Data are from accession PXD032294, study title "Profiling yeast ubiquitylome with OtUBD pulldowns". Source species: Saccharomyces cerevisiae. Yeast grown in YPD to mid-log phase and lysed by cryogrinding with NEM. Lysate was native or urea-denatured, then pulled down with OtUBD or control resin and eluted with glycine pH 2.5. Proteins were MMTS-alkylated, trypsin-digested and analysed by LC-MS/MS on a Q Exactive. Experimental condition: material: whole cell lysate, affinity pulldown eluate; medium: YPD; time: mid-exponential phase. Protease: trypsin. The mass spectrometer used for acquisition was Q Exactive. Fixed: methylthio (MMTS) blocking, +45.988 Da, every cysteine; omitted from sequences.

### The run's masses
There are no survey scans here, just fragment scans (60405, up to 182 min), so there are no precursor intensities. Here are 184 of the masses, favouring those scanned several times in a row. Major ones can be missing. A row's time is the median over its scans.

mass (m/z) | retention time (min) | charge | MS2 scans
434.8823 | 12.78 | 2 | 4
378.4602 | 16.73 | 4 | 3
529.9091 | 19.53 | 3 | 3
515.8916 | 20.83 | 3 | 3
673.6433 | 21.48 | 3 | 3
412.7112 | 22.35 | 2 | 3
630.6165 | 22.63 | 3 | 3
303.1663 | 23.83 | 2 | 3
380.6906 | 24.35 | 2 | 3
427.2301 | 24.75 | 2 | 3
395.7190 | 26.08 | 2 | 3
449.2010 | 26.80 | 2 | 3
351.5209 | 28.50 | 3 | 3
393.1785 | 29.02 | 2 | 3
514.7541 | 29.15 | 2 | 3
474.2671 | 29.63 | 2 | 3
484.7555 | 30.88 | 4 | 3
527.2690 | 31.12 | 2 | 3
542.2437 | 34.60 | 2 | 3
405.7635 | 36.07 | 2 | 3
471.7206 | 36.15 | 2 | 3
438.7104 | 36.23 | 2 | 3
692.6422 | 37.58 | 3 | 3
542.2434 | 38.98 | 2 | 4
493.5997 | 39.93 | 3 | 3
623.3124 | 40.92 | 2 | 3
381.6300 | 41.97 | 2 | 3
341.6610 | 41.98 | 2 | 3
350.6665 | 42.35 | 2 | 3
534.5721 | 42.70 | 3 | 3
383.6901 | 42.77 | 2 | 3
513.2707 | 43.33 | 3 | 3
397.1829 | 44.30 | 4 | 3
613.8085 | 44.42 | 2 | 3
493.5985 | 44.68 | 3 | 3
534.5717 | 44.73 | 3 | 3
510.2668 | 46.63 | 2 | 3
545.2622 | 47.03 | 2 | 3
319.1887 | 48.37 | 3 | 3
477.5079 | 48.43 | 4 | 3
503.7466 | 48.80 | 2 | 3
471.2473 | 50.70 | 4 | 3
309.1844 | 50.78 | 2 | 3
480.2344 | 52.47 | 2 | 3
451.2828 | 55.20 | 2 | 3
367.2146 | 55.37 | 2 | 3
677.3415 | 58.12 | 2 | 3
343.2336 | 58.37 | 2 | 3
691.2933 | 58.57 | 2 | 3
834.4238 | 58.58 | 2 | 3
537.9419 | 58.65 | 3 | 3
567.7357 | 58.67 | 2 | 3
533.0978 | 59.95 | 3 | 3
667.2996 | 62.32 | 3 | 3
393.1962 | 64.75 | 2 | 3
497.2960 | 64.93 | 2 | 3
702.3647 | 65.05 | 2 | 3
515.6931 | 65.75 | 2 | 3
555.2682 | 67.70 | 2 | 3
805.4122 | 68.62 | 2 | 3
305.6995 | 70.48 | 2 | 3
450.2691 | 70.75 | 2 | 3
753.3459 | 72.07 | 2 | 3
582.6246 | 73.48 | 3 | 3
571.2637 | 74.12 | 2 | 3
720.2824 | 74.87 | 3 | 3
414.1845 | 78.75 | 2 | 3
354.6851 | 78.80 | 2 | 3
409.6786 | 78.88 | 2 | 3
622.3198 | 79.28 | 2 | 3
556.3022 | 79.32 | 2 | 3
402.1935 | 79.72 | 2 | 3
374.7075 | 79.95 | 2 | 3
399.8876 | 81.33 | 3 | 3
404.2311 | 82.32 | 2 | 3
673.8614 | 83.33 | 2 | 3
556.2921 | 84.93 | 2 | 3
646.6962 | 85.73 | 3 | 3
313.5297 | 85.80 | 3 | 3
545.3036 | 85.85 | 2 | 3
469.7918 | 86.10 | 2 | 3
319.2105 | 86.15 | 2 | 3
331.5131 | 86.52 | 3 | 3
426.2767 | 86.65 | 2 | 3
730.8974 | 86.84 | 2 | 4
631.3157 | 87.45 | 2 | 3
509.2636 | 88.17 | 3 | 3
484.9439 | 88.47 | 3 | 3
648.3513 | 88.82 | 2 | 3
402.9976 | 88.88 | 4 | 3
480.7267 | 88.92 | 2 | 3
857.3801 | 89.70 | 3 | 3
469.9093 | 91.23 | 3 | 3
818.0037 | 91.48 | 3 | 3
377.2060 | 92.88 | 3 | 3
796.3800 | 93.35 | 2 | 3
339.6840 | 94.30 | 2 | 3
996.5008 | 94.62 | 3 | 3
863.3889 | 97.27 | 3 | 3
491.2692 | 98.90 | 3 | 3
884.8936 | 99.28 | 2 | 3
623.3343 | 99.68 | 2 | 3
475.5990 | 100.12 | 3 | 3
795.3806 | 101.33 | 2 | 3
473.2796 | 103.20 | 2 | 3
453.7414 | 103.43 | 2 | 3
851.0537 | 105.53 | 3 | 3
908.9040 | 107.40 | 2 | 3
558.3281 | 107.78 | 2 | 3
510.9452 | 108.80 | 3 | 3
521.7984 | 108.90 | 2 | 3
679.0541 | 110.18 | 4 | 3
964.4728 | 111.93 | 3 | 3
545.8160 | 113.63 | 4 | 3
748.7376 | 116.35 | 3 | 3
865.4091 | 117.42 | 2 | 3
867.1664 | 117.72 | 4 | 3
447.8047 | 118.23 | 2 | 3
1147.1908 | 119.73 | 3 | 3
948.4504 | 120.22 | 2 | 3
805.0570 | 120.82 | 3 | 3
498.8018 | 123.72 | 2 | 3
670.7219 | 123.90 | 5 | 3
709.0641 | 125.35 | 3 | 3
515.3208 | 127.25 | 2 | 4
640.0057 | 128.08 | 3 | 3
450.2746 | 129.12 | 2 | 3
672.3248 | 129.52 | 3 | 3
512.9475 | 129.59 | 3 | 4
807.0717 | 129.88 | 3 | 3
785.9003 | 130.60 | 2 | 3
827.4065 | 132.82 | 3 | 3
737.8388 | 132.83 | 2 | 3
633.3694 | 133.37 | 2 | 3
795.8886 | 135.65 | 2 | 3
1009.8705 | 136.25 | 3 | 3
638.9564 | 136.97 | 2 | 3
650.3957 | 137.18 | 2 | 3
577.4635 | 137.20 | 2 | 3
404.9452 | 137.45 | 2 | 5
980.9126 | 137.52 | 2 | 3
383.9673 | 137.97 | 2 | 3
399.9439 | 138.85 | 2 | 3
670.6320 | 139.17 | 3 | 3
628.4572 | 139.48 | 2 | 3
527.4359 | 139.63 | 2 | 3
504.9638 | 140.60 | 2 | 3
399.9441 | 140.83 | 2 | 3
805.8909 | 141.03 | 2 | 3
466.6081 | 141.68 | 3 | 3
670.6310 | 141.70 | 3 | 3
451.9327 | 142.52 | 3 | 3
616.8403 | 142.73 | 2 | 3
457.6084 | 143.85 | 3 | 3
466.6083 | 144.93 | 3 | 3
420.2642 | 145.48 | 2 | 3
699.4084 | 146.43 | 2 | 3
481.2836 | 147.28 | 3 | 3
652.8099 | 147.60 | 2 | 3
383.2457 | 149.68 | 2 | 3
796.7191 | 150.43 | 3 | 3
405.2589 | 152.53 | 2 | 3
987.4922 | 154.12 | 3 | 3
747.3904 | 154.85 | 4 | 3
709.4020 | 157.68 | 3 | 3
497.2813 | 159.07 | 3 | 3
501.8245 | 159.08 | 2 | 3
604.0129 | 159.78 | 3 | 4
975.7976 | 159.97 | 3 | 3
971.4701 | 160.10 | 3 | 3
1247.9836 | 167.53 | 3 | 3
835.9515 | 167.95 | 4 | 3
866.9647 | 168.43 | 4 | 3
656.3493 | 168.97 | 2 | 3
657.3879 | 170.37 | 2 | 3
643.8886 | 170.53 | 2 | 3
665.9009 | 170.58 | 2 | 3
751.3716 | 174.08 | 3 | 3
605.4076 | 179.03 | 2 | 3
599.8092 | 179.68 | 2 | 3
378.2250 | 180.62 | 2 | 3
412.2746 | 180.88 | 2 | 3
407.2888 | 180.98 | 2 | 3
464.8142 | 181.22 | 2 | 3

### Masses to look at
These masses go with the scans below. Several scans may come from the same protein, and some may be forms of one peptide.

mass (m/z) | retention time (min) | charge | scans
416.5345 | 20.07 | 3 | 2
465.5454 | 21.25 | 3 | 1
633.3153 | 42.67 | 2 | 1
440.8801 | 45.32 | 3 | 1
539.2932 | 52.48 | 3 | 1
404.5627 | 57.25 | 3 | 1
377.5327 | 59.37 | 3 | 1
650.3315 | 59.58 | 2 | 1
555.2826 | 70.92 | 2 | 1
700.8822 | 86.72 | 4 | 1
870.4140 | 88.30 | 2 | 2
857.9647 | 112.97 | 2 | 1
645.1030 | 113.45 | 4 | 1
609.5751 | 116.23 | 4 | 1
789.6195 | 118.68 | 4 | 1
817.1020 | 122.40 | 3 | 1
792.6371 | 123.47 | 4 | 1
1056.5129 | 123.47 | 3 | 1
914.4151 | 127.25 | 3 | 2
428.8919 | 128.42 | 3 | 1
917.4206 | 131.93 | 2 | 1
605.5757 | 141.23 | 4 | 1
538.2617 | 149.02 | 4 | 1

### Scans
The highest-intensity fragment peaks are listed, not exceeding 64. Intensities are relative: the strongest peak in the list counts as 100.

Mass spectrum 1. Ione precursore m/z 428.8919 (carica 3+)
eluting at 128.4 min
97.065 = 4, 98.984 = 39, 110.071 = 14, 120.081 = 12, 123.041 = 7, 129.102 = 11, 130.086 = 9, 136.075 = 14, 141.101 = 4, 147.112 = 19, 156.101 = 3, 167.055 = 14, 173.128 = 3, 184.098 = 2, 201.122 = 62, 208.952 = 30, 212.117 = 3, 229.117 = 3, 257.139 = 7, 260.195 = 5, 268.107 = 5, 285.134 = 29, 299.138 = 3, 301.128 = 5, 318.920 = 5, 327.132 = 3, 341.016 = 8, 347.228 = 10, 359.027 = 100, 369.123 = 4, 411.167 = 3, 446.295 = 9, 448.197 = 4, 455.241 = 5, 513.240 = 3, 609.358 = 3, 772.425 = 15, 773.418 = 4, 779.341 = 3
Peptide: DIFHYYVSLK (confidence 0.99)
From: Protein SPA2 (SPA2, P23201)
Fragment ions:
  110.071 immonium H
  120.081 immonium F
  129.102 y_1-H2O
  130.086 y_1-NH3
  136.075 immonium Y
  147.112 y_1
  201.122 a_2
  229.117 b_2
  260.195 y_2
  347.228 y_3
  446.295 y_4
  448.197 int(FHY)
  455.241 y_7^2
  513.240 b_4
  609.358 y_5
  772.425 y_6

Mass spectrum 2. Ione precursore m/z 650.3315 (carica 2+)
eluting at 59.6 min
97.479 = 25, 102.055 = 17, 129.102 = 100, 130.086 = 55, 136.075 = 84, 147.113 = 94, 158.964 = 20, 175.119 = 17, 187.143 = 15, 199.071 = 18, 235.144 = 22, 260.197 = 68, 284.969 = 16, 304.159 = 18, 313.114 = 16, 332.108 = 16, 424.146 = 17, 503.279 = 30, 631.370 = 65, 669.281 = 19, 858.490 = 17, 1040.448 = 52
Peptide: [Gln->pyro-Glu]-QNSENIKNELK (confidence 0.99)
From: Vacuolar protein sorting-associated protein IST1 (IST1, P53843)
Fragment ions:
  102.055 immonium E
  129.102 y_1-H2O
  130.086 y_1-NH3
  147.113 y_1
  260.197 y_2
  313.114 b_3
  424.146 b_4-H2O
  503.279 y_4
  631.370 y_5
  669.281 b_6
  858.490 y_7
  1040.448 b_9

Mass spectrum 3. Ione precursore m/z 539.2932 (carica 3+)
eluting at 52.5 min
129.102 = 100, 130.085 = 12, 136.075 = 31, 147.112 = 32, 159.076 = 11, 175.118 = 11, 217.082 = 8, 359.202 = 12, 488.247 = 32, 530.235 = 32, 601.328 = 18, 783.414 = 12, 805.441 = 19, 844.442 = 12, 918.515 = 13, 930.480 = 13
Peptide: KLASSGEVDKIESPR (confidence 0.90)
From: Protein SPA2 (SPA2, P23201)
Fragment ions:
  175.118 y_1
  359.202 y_3
  488.247 y_4
  601.328 y_5
  844.442 y_7

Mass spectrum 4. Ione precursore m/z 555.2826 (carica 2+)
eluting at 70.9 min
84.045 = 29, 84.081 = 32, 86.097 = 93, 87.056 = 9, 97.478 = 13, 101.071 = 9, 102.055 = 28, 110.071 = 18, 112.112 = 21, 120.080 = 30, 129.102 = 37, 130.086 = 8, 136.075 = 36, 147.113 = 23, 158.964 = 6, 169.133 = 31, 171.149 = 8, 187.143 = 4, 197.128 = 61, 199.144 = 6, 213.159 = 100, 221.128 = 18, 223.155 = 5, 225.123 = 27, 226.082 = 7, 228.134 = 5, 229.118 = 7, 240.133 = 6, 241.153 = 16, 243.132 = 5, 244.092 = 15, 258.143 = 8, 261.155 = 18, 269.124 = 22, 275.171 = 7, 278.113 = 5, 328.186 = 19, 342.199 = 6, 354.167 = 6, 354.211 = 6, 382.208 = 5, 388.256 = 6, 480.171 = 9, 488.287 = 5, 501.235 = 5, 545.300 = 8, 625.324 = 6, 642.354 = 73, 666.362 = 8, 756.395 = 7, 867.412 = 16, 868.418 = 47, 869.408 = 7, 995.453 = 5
Peptide: [Gln->pyro-Glu]-QLENPGNINK (confidence 0.99)
From: General transcriptional corepressor CYC8 (CYC8, P14922)
Fragment ions:
  84.045 a_1
  84.081 immonium K-NH3
  86.097 immonium L/I
  87.056 immonium N
  101.071 immonium Q
  102.055 immonium E
  129.102 y_1-H2O
  130.086 y_1-NH3
  147.113 y_1
  197.128 a_2
  225.123 b_2
  226.082 int(EN-H2O)
  228.134 int(NI)
  243.132 int(LE)
  244.092 int(EN)
  261.155 y_2
  269.124 int(NPG)
  354.167 b_3
  382.208 int(PGNI)
  488.287 y_4
  545.300 y_5
  625.324 y_6-NH3
  642.354 y_6
  756.395 y_7
  868.418 y_8-NH3

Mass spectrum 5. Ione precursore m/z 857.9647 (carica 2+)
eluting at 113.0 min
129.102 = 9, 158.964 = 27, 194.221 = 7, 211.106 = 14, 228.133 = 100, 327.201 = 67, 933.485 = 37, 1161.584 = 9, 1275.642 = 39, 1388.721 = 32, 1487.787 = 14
Peptide: VQVINDISTEEQLVK (confidence 0.90)
From: Vacuolar protein sorting-associated protein IST1 (IST1, P53843)
Fragment ions:
  129.102 y_1-H2O
  211.106 b_2-NH3
  228.133 b_2
  327.201 b_3
  933.485 y_8
  1161.584 y_10
  1275.642 y_11
  1388.721 y_12
  1487.787 y_13

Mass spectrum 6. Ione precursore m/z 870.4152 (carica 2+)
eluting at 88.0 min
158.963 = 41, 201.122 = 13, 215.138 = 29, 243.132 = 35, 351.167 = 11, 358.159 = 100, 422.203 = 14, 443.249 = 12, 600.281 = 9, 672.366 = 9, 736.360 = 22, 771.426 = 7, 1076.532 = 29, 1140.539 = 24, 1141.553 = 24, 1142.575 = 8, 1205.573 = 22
Peptide: IEDIEGTM[Oxidation]VSNLAGM[Oxidation]K (confidence 0.90)
From: Glucose-6-phosphate 1-epimerase (YMR099C, Q03161)
Fragment ions:
  215.138 a_2
  243.132 b_2
  351.167 y_3
  358.159 b_3
  422.203 y_4
  600.281 b_5
  672.366 y_7-CH4SO
  736.360 y_7
  771.426 y_8-CH4SO
  1076.532 y_11-CH4SO
  1140.539 y_11
  1205.573 y_12-CH4SO

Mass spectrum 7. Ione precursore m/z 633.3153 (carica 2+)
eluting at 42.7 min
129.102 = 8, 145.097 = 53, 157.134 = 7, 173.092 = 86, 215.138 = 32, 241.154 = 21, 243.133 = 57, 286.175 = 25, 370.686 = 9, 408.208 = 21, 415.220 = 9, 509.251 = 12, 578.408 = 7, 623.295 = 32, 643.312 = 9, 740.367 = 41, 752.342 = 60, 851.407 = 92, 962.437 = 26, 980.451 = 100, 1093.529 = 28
Peptide: TAIEVENTSSSK (confidence 0.99)
From: Glucose-6-phosphate 1-epimerase (YMR099C, Q03161)
Fragment ions:
  129.102 y_1-H2O
  145.097 a_2
  173.092 b_2
  215.138 int(IE-CO)
  243.133 int(IE)
  286.175 b_3
  408.208 y_4
  415.220 b_4
  509.251 y_5
  623.295 y_6
  752.342 y_7
  851.407 y_8
  962.437 y_9-H2O
  980.451 y_9
  1093.529 y_10

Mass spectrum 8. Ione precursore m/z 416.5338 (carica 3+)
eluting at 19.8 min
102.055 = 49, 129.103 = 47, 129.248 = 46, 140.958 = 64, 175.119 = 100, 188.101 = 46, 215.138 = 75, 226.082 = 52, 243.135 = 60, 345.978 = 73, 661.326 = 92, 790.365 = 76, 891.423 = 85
Peptide: IENTEEDNKR (confidence 0.99)
From: Protein SPA2 (SPA2, P23201)
Fragment ions:
  102.055 immonium E
  175.119 y_1
  215.138 a_2
  243.135 b_2
  661.326 y_5
  790.365 y_6
  891.423 y_7

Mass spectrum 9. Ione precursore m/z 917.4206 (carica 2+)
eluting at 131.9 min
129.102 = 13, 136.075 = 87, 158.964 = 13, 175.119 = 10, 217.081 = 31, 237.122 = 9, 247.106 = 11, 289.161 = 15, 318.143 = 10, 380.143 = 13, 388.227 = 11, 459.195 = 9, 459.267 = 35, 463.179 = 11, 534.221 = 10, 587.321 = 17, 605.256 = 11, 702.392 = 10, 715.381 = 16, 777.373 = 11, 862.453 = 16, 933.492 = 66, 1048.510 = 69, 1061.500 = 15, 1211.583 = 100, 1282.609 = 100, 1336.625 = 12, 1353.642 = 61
Peptide: TDYTAAYDAFQQAVNR (confidence 0.99)
From: General transcriptional corepressor CYC8 (CYC8, P14922)
Fragment ions:
  136.075 immonium Y
  175.119 y_1
  217.081 b_2
  289.161 y_2
  380.143 b_3
  388.227 y_3
  459.267 y_4
  463.179 b_4-H2O
  534.221 b_5-H2O
  587.321 y_5
  605.256 b_6-H2O
  715.381 y_6
  862.453 y_7
  933.492 y_8
  1048.510 y_9
  1211.583 y_10
  1282.609 y_11
  1336.625 y_12-NH3
  1353.642 y_12

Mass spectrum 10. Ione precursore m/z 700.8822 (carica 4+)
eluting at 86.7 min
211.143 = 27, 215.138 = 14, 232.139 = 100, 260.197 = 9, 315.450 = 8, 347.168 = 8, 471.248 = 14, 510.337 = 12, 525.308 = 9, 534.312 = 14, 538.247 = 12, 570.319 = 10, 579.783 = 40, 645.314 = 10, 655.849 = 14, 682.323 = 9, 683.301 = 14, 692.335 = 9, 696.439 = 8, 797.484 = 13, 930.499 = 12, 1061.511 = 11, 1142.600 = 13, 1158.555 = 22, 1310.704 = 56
Peptide: PIKETDKEVVLTHPADETTSVHILK (confidence 0.90)
From: Glucose-6-phosphate 1-epimerase (YMR099C, Q03161)
Fragment ions:
  211.143 b_2
  215.138 int(LT)
  260.197 y_2
  471.248 b_8^2
  510.337 y_4
  570.319 b_10^2
  655.849 y_12^2
  696.439 y_6
  797.484 y_7
  1142.600 y_10
  1310.704 y_12

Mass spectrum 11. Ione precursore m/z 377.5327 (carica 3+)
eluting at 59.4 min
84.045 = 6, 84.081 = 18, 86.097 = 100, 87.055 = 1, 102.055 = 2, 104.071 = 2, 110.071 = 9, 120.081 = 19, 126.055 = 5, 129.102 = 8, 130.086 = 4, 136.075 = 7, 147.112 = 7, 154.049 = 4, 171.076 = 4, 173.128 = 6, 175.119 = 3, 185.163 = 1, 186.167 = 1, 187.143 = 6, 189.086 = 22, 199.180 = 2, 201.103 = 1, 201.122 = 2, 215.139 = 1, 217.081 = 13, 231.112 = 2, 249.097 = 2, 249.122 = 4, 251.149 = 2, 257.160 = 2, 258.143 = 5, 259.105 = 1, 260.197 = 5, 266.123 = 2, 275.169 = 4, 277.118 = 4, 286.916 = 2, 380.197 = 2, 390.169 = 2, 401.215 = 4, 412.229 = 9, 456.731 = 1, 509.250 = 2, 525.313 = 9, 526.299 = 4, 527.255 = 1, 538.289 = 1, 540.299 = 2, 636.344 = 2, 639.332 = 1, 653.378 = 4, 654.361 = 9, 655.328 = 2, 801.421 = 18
Peptide: ISEFELHQK (confidence 0.99)
From: Protein SPA2 (SPA2, P23201)
Fragment ions:
  84.045 immonium E-H2O
  84.081 immonium K-NH3
  86.097 immonium L/I
  102.055 immonium E
  110.071 immonium H
  120.081 immonium F
  129.102 y_1-H2O
  130.086 y_1-NH3
  147.112 y_1
  173.128 a_2
  189.086 int(SE-CO)
  201.122 b_2
  217.081 int(SE)
  249.122 int(EF-CO)
  251.149 int(LH)
  257.160 y_2-H2O
  258.143 y_2-NH3
  259.105 int(EF-H2O)
  266.123 int(HQ)
  275.169 y_2
  277.118 int(EF)
  401.215 y_6^2
  412.229 y_3
  456.731 y_7-H2O^2
  509.250 y_8^2
  525.313 y_4
  527.255 int(FELH)
  636.344 y_5-H2O
  654.361 y_5
  801.421 y_6

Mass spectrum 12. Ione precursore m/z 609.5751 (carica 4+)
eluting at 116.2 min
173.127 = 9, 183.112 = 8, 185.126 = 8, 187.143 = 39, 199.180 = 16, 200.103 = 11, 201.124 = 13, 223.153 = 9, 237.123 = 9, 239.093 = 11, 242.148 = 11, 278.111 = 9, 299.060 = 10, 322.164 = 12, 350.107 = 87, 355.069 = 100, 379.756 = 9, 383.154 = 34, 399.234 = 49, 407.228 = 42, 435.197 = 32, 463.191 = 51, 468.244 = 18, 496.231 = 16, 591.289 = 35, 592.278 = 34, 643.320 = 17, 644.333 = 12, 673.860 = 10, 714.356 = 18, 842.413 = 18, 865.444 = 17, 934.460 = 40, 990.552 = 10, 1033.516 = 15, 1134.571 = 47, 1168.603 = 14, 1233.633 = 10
Peptide: RLEPM[Oxidation]AQLAIQFGNDSIKPYK (confidence 0.90)
From: NADPH-dependent 1-acyldihydroxyacetone phosphate reductase (AYR1, P40471)
Fragment ions:
  322.164 b_5^2
  399.234 b_3
  407.228 y_3
  643.320 b_5
  714.356 b_6
  842.413 b_7
  1168.603 y_10

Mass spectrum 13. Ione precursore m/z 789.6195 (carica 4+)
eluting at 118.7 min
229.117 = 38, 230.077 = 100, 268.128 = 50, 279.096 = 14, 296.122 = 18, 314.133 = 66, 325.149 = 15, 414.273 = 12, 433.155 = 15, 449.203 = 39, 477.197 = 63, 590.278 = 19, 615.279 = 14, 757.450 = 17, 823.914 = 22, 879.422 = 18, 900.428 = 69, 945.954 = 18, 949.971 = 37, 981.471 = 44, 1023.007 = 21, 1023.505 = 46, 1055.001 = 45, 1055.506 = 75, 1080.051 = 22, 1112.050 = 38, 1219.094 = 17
Peptide: EVGGDPTDYLFAEDKENALM[Oxidation]EQNRLER (confidence 0.60)
From: Exportin-1 (CRM1, P30822), if the peptide is right
Fragment ions:
  229.117 b_2
  230.077 int(GGD)
  268.128 b_3-H2O
  296.122 int(DPT-H2O)
  314.133 int(DPT)
  325.149 b_4-H2O
  477.197 int(PTDY)
  590.278 int(PTDYL)
  823.914 y_13^2
  945.954 y_15^2
  981.471 y_16^2
  1023.007 y_17-CH4SO^2
  1023.505 y_17-CH4SO^2 iso1
  1055.001 y_17^2
  1055.506 y_17^2 iso1

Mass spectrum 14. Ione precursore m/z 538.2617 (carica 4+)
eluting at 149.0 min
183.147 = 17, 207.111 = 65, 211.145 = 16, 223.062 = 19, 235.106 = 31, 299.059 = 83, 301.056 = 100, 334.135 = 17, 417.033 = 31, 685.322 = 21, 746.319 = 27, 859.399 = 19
Peptide: SFVFEGLPFEHITSMHDR isolated at M+1 (confidence 0.60)
From: DOCK-like protein 1 (DCK1, Q06409), if the peptide is right
Fragment ions:
  207.111 a_2
  235.106 b_2
  685.322 y_11^2
  746.319 y_6
  859.399 y_7

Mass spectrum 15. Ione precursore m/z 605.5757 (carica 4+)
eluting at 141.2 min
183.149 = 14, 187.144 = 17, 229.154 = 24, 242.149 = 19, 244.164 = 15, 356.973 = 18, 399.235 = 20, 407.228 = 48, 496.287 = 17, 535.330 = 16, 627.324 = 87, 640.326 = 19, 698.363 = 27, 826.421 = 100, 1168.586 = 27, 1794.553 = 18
Against scan 12, this peptide measures about 16.00 Da lighter. Shared peaks include that scan's b_3, y_3 and y_10. Moved by the same mass: scan 12's b_5 to 627.324, b_6 to 698.363, b_7 to 826.421.
Peptide: RLEPMAQLAIQFGNDSIKPYK (confidence 0.90)
From: NADPH-dependent 1-acyldihydroxyacetone phosphate reductase (AYR1, P40471)
Fragment ions:
  242.149 int(QL)
  399.235 b_3
  407.228 y_3
  496.287 b_4
  535.330 y_4
  627.324 b_5
  640.326 y_11-NH3^2
  698.363 b_6
  826.421 b_7
  1168.586 y_10

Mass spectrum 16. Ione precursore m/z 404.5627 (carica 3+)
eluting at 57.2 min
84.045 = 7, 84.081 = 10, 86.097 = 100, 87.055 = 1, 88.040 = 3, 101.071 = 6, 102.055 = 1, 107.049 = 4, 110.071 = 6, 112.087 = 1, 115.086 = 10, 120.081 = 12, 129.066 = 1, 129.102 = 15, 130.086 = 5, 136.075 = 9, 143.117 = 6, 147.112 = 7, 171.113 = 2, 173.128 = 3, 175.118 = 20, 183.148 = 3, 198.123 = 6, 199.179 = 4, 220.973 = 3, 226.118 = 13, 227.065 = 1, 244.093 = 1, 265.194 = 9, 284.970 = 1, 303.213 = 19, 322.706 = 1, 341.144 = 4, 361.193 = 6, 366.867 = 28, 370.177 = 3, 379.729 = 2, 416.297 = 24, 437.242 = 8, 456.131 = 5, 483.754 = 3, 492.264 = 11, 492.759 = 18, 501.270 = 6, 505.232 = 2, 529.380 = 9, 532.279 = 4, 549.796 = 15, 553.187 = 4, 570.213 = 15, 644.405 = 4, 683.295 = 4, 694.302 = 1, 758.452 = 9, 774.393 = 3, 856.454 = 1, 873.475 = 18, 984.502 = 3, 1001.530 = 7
Peptide: IPQDNDLIKR (confidence 0.99)
From: Exportin-1 (CRM1, P30822)
Fragment ions:
  84.045 immonium Q-NH3
  84.081 immonium K-NH3
  86.097 immonium L/I
  87.055 immonium N
  88.040 immonium D
  101.071 immonium Q
  112.087 immonium R-NH3
  175.118 y_1
  183.148 a_2
  198.123 int(PQ-CO)
  226.118 int(PQ)
  244.093 int(QD)
  265.194 y_4^2
  303.213 y_2
  322.706 y_5^2
  341.144 int(PQD)
  366.867 y_9^3
  379.729 y_6^2
  416.297 y_3
  437.242 y_7^2
  492.264 y_8-H2O^2
  492.759 y_8-NH3^2
  501.270 y_8^2
  529.380 y_4
  549.796 y_9^2
  570.213 int(PQDND)
  644.405 y_5
  683.295 b_6
  758.452 y_6
  856.454 y_7-NH3
  873.475 y_7
  984.502 y_8-NH3
  1001.530 y_8

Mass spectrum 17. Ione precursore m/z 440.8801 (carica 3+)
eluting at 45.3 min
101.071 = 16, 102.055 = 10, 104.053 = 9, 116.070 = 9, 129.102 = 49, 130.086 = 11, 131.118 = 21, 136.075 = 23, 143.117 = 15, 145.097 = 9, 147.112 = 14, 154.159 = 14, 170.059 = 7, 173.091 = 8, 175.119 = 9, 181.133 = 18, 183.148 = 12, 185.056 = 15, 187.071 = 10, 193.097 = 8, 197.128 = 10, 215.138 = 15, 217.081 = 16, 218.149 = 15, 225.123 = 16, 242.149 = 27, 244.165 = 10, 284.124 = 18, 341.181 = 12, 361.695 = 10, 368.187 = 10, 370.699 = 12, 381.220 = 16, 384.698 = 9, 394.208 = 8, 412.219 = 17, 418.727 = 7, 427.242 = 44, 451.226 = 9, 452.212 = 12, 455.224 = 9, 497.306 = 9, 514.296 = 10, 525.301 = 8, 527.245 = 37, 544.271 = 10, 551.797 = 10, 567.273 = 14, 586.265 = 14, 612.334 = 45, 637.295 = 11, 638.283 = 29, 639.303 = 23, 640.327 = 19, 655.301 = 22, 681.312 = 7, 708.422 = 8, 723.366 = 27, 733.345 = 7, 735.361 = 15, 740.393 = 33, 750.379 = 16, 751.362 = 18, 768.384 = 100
Peptide: DNKPMPADAYAK (confidence 0.90)
From: NADPH-dependent 1-acyldihydroxyacetone phosphate reductase (AYR1, P40471)
Fragment ions:
  104.053 immonium M
  129.102 y_1-H2O
  130.086 y_1-NH3
  136.075 immonium Y
  147.112 y_1
  218.149 y_2
  368.187 y_7^2
  455.224 b_4
  567.273 y_5
  586.265 b_5
  735.361 y_7

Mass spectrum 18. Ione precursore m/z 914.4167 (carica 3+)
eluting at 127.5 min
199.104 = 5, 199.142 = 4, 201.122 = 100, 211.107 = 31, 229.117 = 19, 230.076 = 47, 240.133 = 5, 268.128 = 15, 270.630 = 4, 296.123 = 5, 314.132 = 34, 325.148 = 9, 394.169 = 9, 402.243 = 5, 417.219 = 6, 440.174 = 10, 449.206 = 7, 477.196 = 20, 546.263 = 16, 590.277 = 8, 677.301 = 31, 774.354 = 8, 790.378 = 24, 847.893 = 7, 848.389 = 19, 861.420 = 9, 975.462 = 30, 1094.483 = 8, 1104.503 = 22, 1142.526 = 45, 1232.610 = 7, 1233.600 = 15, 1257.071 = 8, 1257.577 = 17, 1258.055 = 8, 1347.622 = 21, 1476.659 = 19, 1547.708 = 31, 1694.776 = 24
Peptide: EVGGDPTDYLFAEDKENALMEQNR (confidence 0.99)
From: Exportin-1 (CRM1, P30822)
Fragment ions:
  201.122 a_2
  211.107 b_2-H2O
  229.117 b_2
  230.076 int(GGD)
  268.128 b_3-H2O
  296.123 int(DPT-H2O)
  314.132 int(DPT)
  325.148 b_4-H2O
  417.219 y_3
  440.174 b_5-H2O
  477.196 int(PTDY)
  546.263 y_4
  590.277 int(PTDYL)
  677.301 y_5
  774.354 y_13^2
  790.378 y_6
  847.893 y_14^2
  861.420 y_7
  975.462 y_8
  1104.503 y_9
  1142.526 y_19^2
  1232.610 y_10
  1257.071 y_22^2
  1257.577 y_22^2 iso1
  1347.622 y_11
  1476.659 y_12
  1547.708 y_13
  1694.776 y_14

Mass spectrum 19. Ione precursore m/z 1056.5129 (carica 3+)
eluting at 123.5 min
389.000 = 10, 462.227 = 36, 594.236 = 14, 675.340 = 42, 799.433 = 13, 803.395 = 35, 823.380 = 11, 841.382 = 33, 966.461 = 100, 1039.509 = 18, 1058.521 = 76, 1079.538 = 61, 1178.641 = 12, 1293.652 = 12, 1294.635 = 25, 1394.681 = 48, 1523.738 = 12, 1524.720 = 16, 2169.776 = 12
Peptide: ESYVDKHPVVTFNQETDVIYQNVSAER (confidence 0.90)
From: Glucose-6-phosphate 1-epimerase (YMR099C, Q03161)
Fragment ions:
  462.227 y_4
  594.236 b_5
  675.340 y_6
  803.395 y_7
  841.382 b_7-H2O
  966.461 y_8
  1079.538 y_9
  1394.681 y_12
  1523.738 y_13

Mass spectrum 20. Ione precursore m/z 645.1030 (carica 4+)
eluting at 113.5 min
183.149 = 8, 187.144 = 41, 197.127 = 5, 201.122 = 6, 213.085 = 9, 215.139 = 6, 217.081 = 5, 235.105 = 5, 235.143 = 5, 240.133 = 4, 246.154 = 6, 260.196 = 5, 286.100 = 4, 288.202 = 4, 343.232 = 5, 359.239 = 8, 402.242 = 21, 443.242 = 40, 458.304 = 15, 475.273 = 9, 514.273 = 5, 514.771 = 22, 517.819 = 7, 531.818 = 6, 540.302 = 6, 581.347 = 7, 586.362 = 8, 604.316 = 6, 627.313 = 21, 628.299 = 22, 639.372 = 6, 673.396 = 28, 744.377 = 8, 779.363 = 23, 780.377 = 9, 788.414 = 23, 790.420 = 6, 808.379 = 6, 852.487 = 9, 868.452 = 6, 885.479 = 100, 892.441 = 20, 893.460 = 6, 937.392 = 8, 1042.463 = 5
Peptide: KEAKPALNPIVTDSDLPDSQVLAR (confidence 0.99)
From: Protein SPA2 (SPA2, P23201)
Fragment ions:
  201.122 int(VT)
  213.085 int(PD)
  217.081 int(TD)
  240.133 b_2-H2O
  246.154 y_2
  359.239 y_3
  443.242 y_8^2
  458.304 y_4
  475.273 b_9^2
  531.818 b_10^2
  581.347 b_11^2
  586.362 y_5
  673.396 y_6
  788.414 y_7
  790.420 b_15^2
  852.487 b_8
  868.452 y_8-NH3
  885.479 y_8
Likely co-fragmented peptide: GLHLNEDIYAGM[Oxidation]NAMLR, charge 3, m/z 645.31; its peaks: y_2 288.202, y_5 604.316, b_7 779.363, y_7 808.379, b_8 892.441

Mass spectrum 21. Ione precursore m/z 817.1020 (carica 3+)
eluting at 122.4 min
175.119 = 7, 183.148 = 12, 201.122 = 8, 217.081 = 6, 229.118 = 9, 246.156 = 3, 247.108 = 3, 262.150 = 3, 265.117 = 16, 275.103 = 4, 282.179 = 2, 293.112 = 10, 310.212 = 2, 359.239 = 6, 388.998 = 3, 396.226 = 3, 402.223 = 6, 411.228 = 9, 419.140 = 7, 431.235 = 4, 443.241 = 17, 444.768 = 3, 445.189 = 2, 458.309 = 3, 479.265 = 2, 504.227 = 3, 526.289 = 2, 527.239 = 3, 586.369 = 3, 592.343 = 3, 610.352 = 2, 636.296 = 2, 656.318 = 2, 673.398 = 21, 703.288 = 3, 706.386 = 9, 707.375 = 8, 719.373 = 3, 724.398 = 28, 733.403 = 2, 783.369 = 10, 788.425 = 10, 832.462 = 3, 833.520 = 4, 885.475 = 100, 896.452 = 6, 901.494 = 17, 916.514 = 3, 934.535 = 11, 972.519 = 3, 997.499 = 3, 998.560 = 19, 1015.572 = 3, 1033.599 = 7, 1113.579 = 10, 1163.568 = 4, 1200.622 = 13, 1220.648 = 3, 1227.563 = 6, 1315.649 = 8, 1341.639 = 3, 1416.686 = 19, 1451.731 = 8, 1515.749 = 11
Against scan 20, the neutral mass is about 128.10 Da lighter. Recurring here: that scan's y_2, y_3, y_4, y_5, y_6, y_7, y_8 and y_8^2. Moved by the same mass, divided by the ion's charge: that scan's b_8 to 724.398 (b_7 here), b_9^2 to 411.228 (b_8^2 here).
Peptide: EAKPALNPIVTDSDLPDSQVLAR (confidence 0.99)
From: Protein SPA2 (SPA2, P23201)
Fragment ions:
  175.119 y_1
  201.122 int(VT)
  217.081 int(TD)
  229.118 int(DL)
  246.156 y_2
  282.179 int(PAL)
  310.212 int(PIV)
  359.239 y_3
  396.226 int(PALN)
  402.223 b_8-H2O^2
  411.228 b_8^2
  419.140 int(TDSD)
  443.241 y_8^2
  458.309 y_4
  479.265 b_5-H2O
  526.289 int(PIVTD)
  586.369 y_5
  592.343 b_6-H2O
  610.352 b_6
  673.398 y_6
  706.386 b_7-H2O
  707.375 b_7-NH3
  724.398 b_7
  788.425 y_7
  885.475 y_8
  916.514 b_9-H2O
  934.535 b_9
  998.560 y_9
  1033.599 b_10
  1113.579 y_10
  1200.622 y_11
  1315.649 y_12
  1416.686 y_13
  1451.731 b_14
  1515.749 y_14

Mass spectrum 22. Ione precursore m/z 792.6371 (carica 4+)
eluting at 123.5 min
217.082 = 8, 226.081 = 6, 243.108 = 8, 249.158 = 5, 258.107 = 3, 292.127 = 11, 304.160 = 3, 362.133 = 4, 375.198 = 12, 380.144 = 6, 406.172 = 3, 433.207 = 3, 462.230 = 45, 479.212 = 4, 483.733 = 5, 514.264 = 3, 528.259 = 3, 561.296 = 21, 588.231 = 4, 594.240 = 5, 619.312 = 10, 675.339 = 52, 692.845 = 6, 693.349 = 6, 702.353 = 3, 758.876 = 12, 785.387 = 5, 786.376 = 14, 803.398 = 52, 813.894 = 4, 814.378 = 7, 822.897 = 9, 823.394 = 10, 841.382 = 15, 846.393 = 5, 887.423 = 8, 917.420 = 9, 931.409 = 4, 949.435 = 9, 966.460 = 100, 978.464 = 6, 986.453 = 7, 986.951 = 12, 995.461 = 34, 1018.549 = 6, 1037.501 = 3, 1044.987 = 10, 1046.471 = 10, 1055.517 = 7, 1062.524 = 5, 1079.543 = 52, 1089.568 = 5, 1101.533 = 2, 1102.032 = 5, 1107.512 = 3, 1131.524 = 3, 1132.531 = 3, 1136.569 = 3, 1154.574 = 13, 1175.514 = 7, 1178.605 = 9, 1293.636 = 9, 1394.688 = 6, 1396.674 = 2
Same neutral mass as scan 19, at another charge and at about the same time. Recurring here: that scan's b_5, y_4, y_6, y_7, y_8, y_9 and y_12.
Peptide: ESYVDKHPVVTFNQETDVIYQNVSAER (confidence 0.99)
From: Glucose-6-phosphate 1-epimerase (YMR099C, Q03161)
Fragment ions:
  217.082 b_2
  243.108 int(NQ)
  258.107 int(QE)
  292.127 int(YQ)
  304.160 y_2
  362.133 b_3-H2O
  375.198 y_3
  380.144 b_3
  406.172 int(YQN)
  462.230 y_4
  479.212 b_4
  483.733 y_8^2
  528.259 b_9^2
  561.296 y_5
  594.240 b_5
  619.312 b_11-H2O^2
  675.339 y_6
  692.845 b_12-H2O^2
  693.349 b_12-H2O^2 iso1
  758.876 b_13^2
  785.387 y_7-H2O
  786.376 y_7-NH3
  803.398 y_7
  813.894 b_14-H2O^2
  814.378 b_14-NH3^2
  822.897 b_14^2
  823.394 b_14^2 iso1
  841.382 b_7-H2O
  887.423 b_15^2
  949.435 y_8-NH3
  966.460 y_8
  986.453 b_17-H2O^2
  986.951 b_17-NH3^2
  995.461 b_17^2
  1037.501 b_9-H2O
  1044.987 b_18^2
  1055.517 b_9
  1062.524 y_9-NH3
  1079.543 y_9
  1101.533 b_19^2
  1102.032 b_19^2 iso1
  1136.569 b_10-H2O
  1154.574 b_10
  1178.605 y_10
  1293.636 y_11
  1394.688 y_12

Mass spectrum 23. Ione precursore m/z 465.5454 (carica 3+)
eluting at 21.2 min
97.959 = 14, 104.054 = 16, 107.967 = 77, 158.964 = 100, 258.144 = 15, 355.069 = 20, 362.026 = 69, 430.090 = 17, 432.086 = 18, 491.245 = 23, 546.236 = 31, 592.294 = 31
Peptide: MREEEQTSQEK (confidence 0.90)
From: General transcriptional corepressor CYC8 (CYC8, P14922)
Fragment ions:
  104.054 immonium M
  258.144 y_2-H2O
  491.245 y_4
  546.236 b_4
  592.294 y_5

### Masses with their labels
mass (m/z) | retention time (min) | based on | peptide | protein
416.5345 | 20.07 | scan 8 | IENTEEDNKR | SPA2
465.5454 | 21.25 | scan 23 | MREEEQTSQEK | CYC8
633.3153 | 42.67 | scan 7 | TAIEVENTSSSK | YMR099C
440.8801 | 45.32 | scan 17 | DNKPMPADAYAK | AYR1
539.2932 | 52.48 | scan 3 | KLASSGEVDKIESPR | SPA2
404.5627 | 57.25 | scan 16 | IPQDNDLIKR | CRM1
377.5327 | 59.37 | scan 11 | ISEFELHQK | SPA2
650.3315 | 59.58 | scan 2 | [Gln->pyro-Glu]-QNSENIKNELK | IST1
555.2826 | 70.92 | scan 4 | [Gln->pyro-Glu]-QLENPGNINK | CYC8
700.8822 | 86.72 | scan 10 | PIKETDKEVVLTHPADETTSVHILK | YMR099C
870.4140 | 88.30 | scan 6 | IEDIEGTM[Oxidation]VSNLAGM[Oxidation]K | YMR099C
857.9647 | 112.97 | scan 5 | VQVINDISTEEQLVK | IST1
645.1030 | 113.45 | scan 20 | KEAKPALNPIVTDSDLPDSQVLAR | SPA2
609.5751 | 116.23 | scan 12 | RLEPM[Oxidation]AQLAIQFGNDSIKPYK | AYR1
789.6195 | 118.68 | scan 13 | EVGGDPTDYLFAEDKENALM[Oxidation]EQNRLER (uncertain) | CRM1, if the peptide is right
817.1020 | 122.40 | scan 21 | EAKPALNPIVTDSDLPDSQVLAR | SPA2
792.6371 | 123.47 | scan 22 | ESYVDKHPVVTFNQETDVIYQNVSAER | YMR099C
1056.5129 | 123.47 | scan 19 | ESYVDKHPVVTFNQETDVIYQNVSAER | YMR099C
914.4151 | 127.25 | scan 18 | EVGGDPTDYLFAEDKENALMEQNR | CRM1
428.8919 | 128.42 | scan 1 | DIFHYYVSLK | SPA2
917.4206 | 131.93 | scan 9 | TDYTAAYDAFQQAVNR | CYC8
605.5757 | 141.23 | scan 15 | RLEPMAQLAIQFGNDSIKPYK | AYR1
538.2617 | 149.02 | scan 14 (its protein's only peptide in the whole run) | SFVFEGLPFEHITSMHDR isolated at M+1 (uncertain) | DCK1, if the peptide is right (rests on one peptide)

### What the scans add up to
- Scans 1, 3, 8, 11, 20 and 21: 6 peptides of Protein SPA2 (SPA2, P23201). These scans cover residues 14-23, 209-232, 373-381, 692-701 and 967-981 of its 1466 residues.
- Scans 2 and 5: 2 peptides of Vacuolar protein sorting-associated protein IST1 (IST1, P53843). These scans cover residues 84-98 and 242-252 of its 298 residues.
- Scans 4, 9 and 23: 3 peptides of General transcriptional corepressor CYC8 (CYC8, P14922). These scans cover residues 310-325, 411-420 and 932-942 of its 966 residues.
- Scans 6, 7, 10, 19 and 22: 4 peptides of Glucose-6-phosphate 1-epimerase (YMR099C, Q03161). These scans cover residues 2-26, 139-150, 164-179 and 187-213 of its 297 residues.
- Scans 12, 15 and 17: 2 peptides of NADPH-dependent 1-acyldihydroxyacetone phosphate reductase (AYR1, P40471). These scans cover residues 42-62 and 224-235 of its 297 residues.
- Scans 16 and 18: 2 peptides of Exportin-1 (CRM1, P30822). These scans cover residues 264-273 and 1041-1064 of its 1084 residues. Scan 13 may belong here too.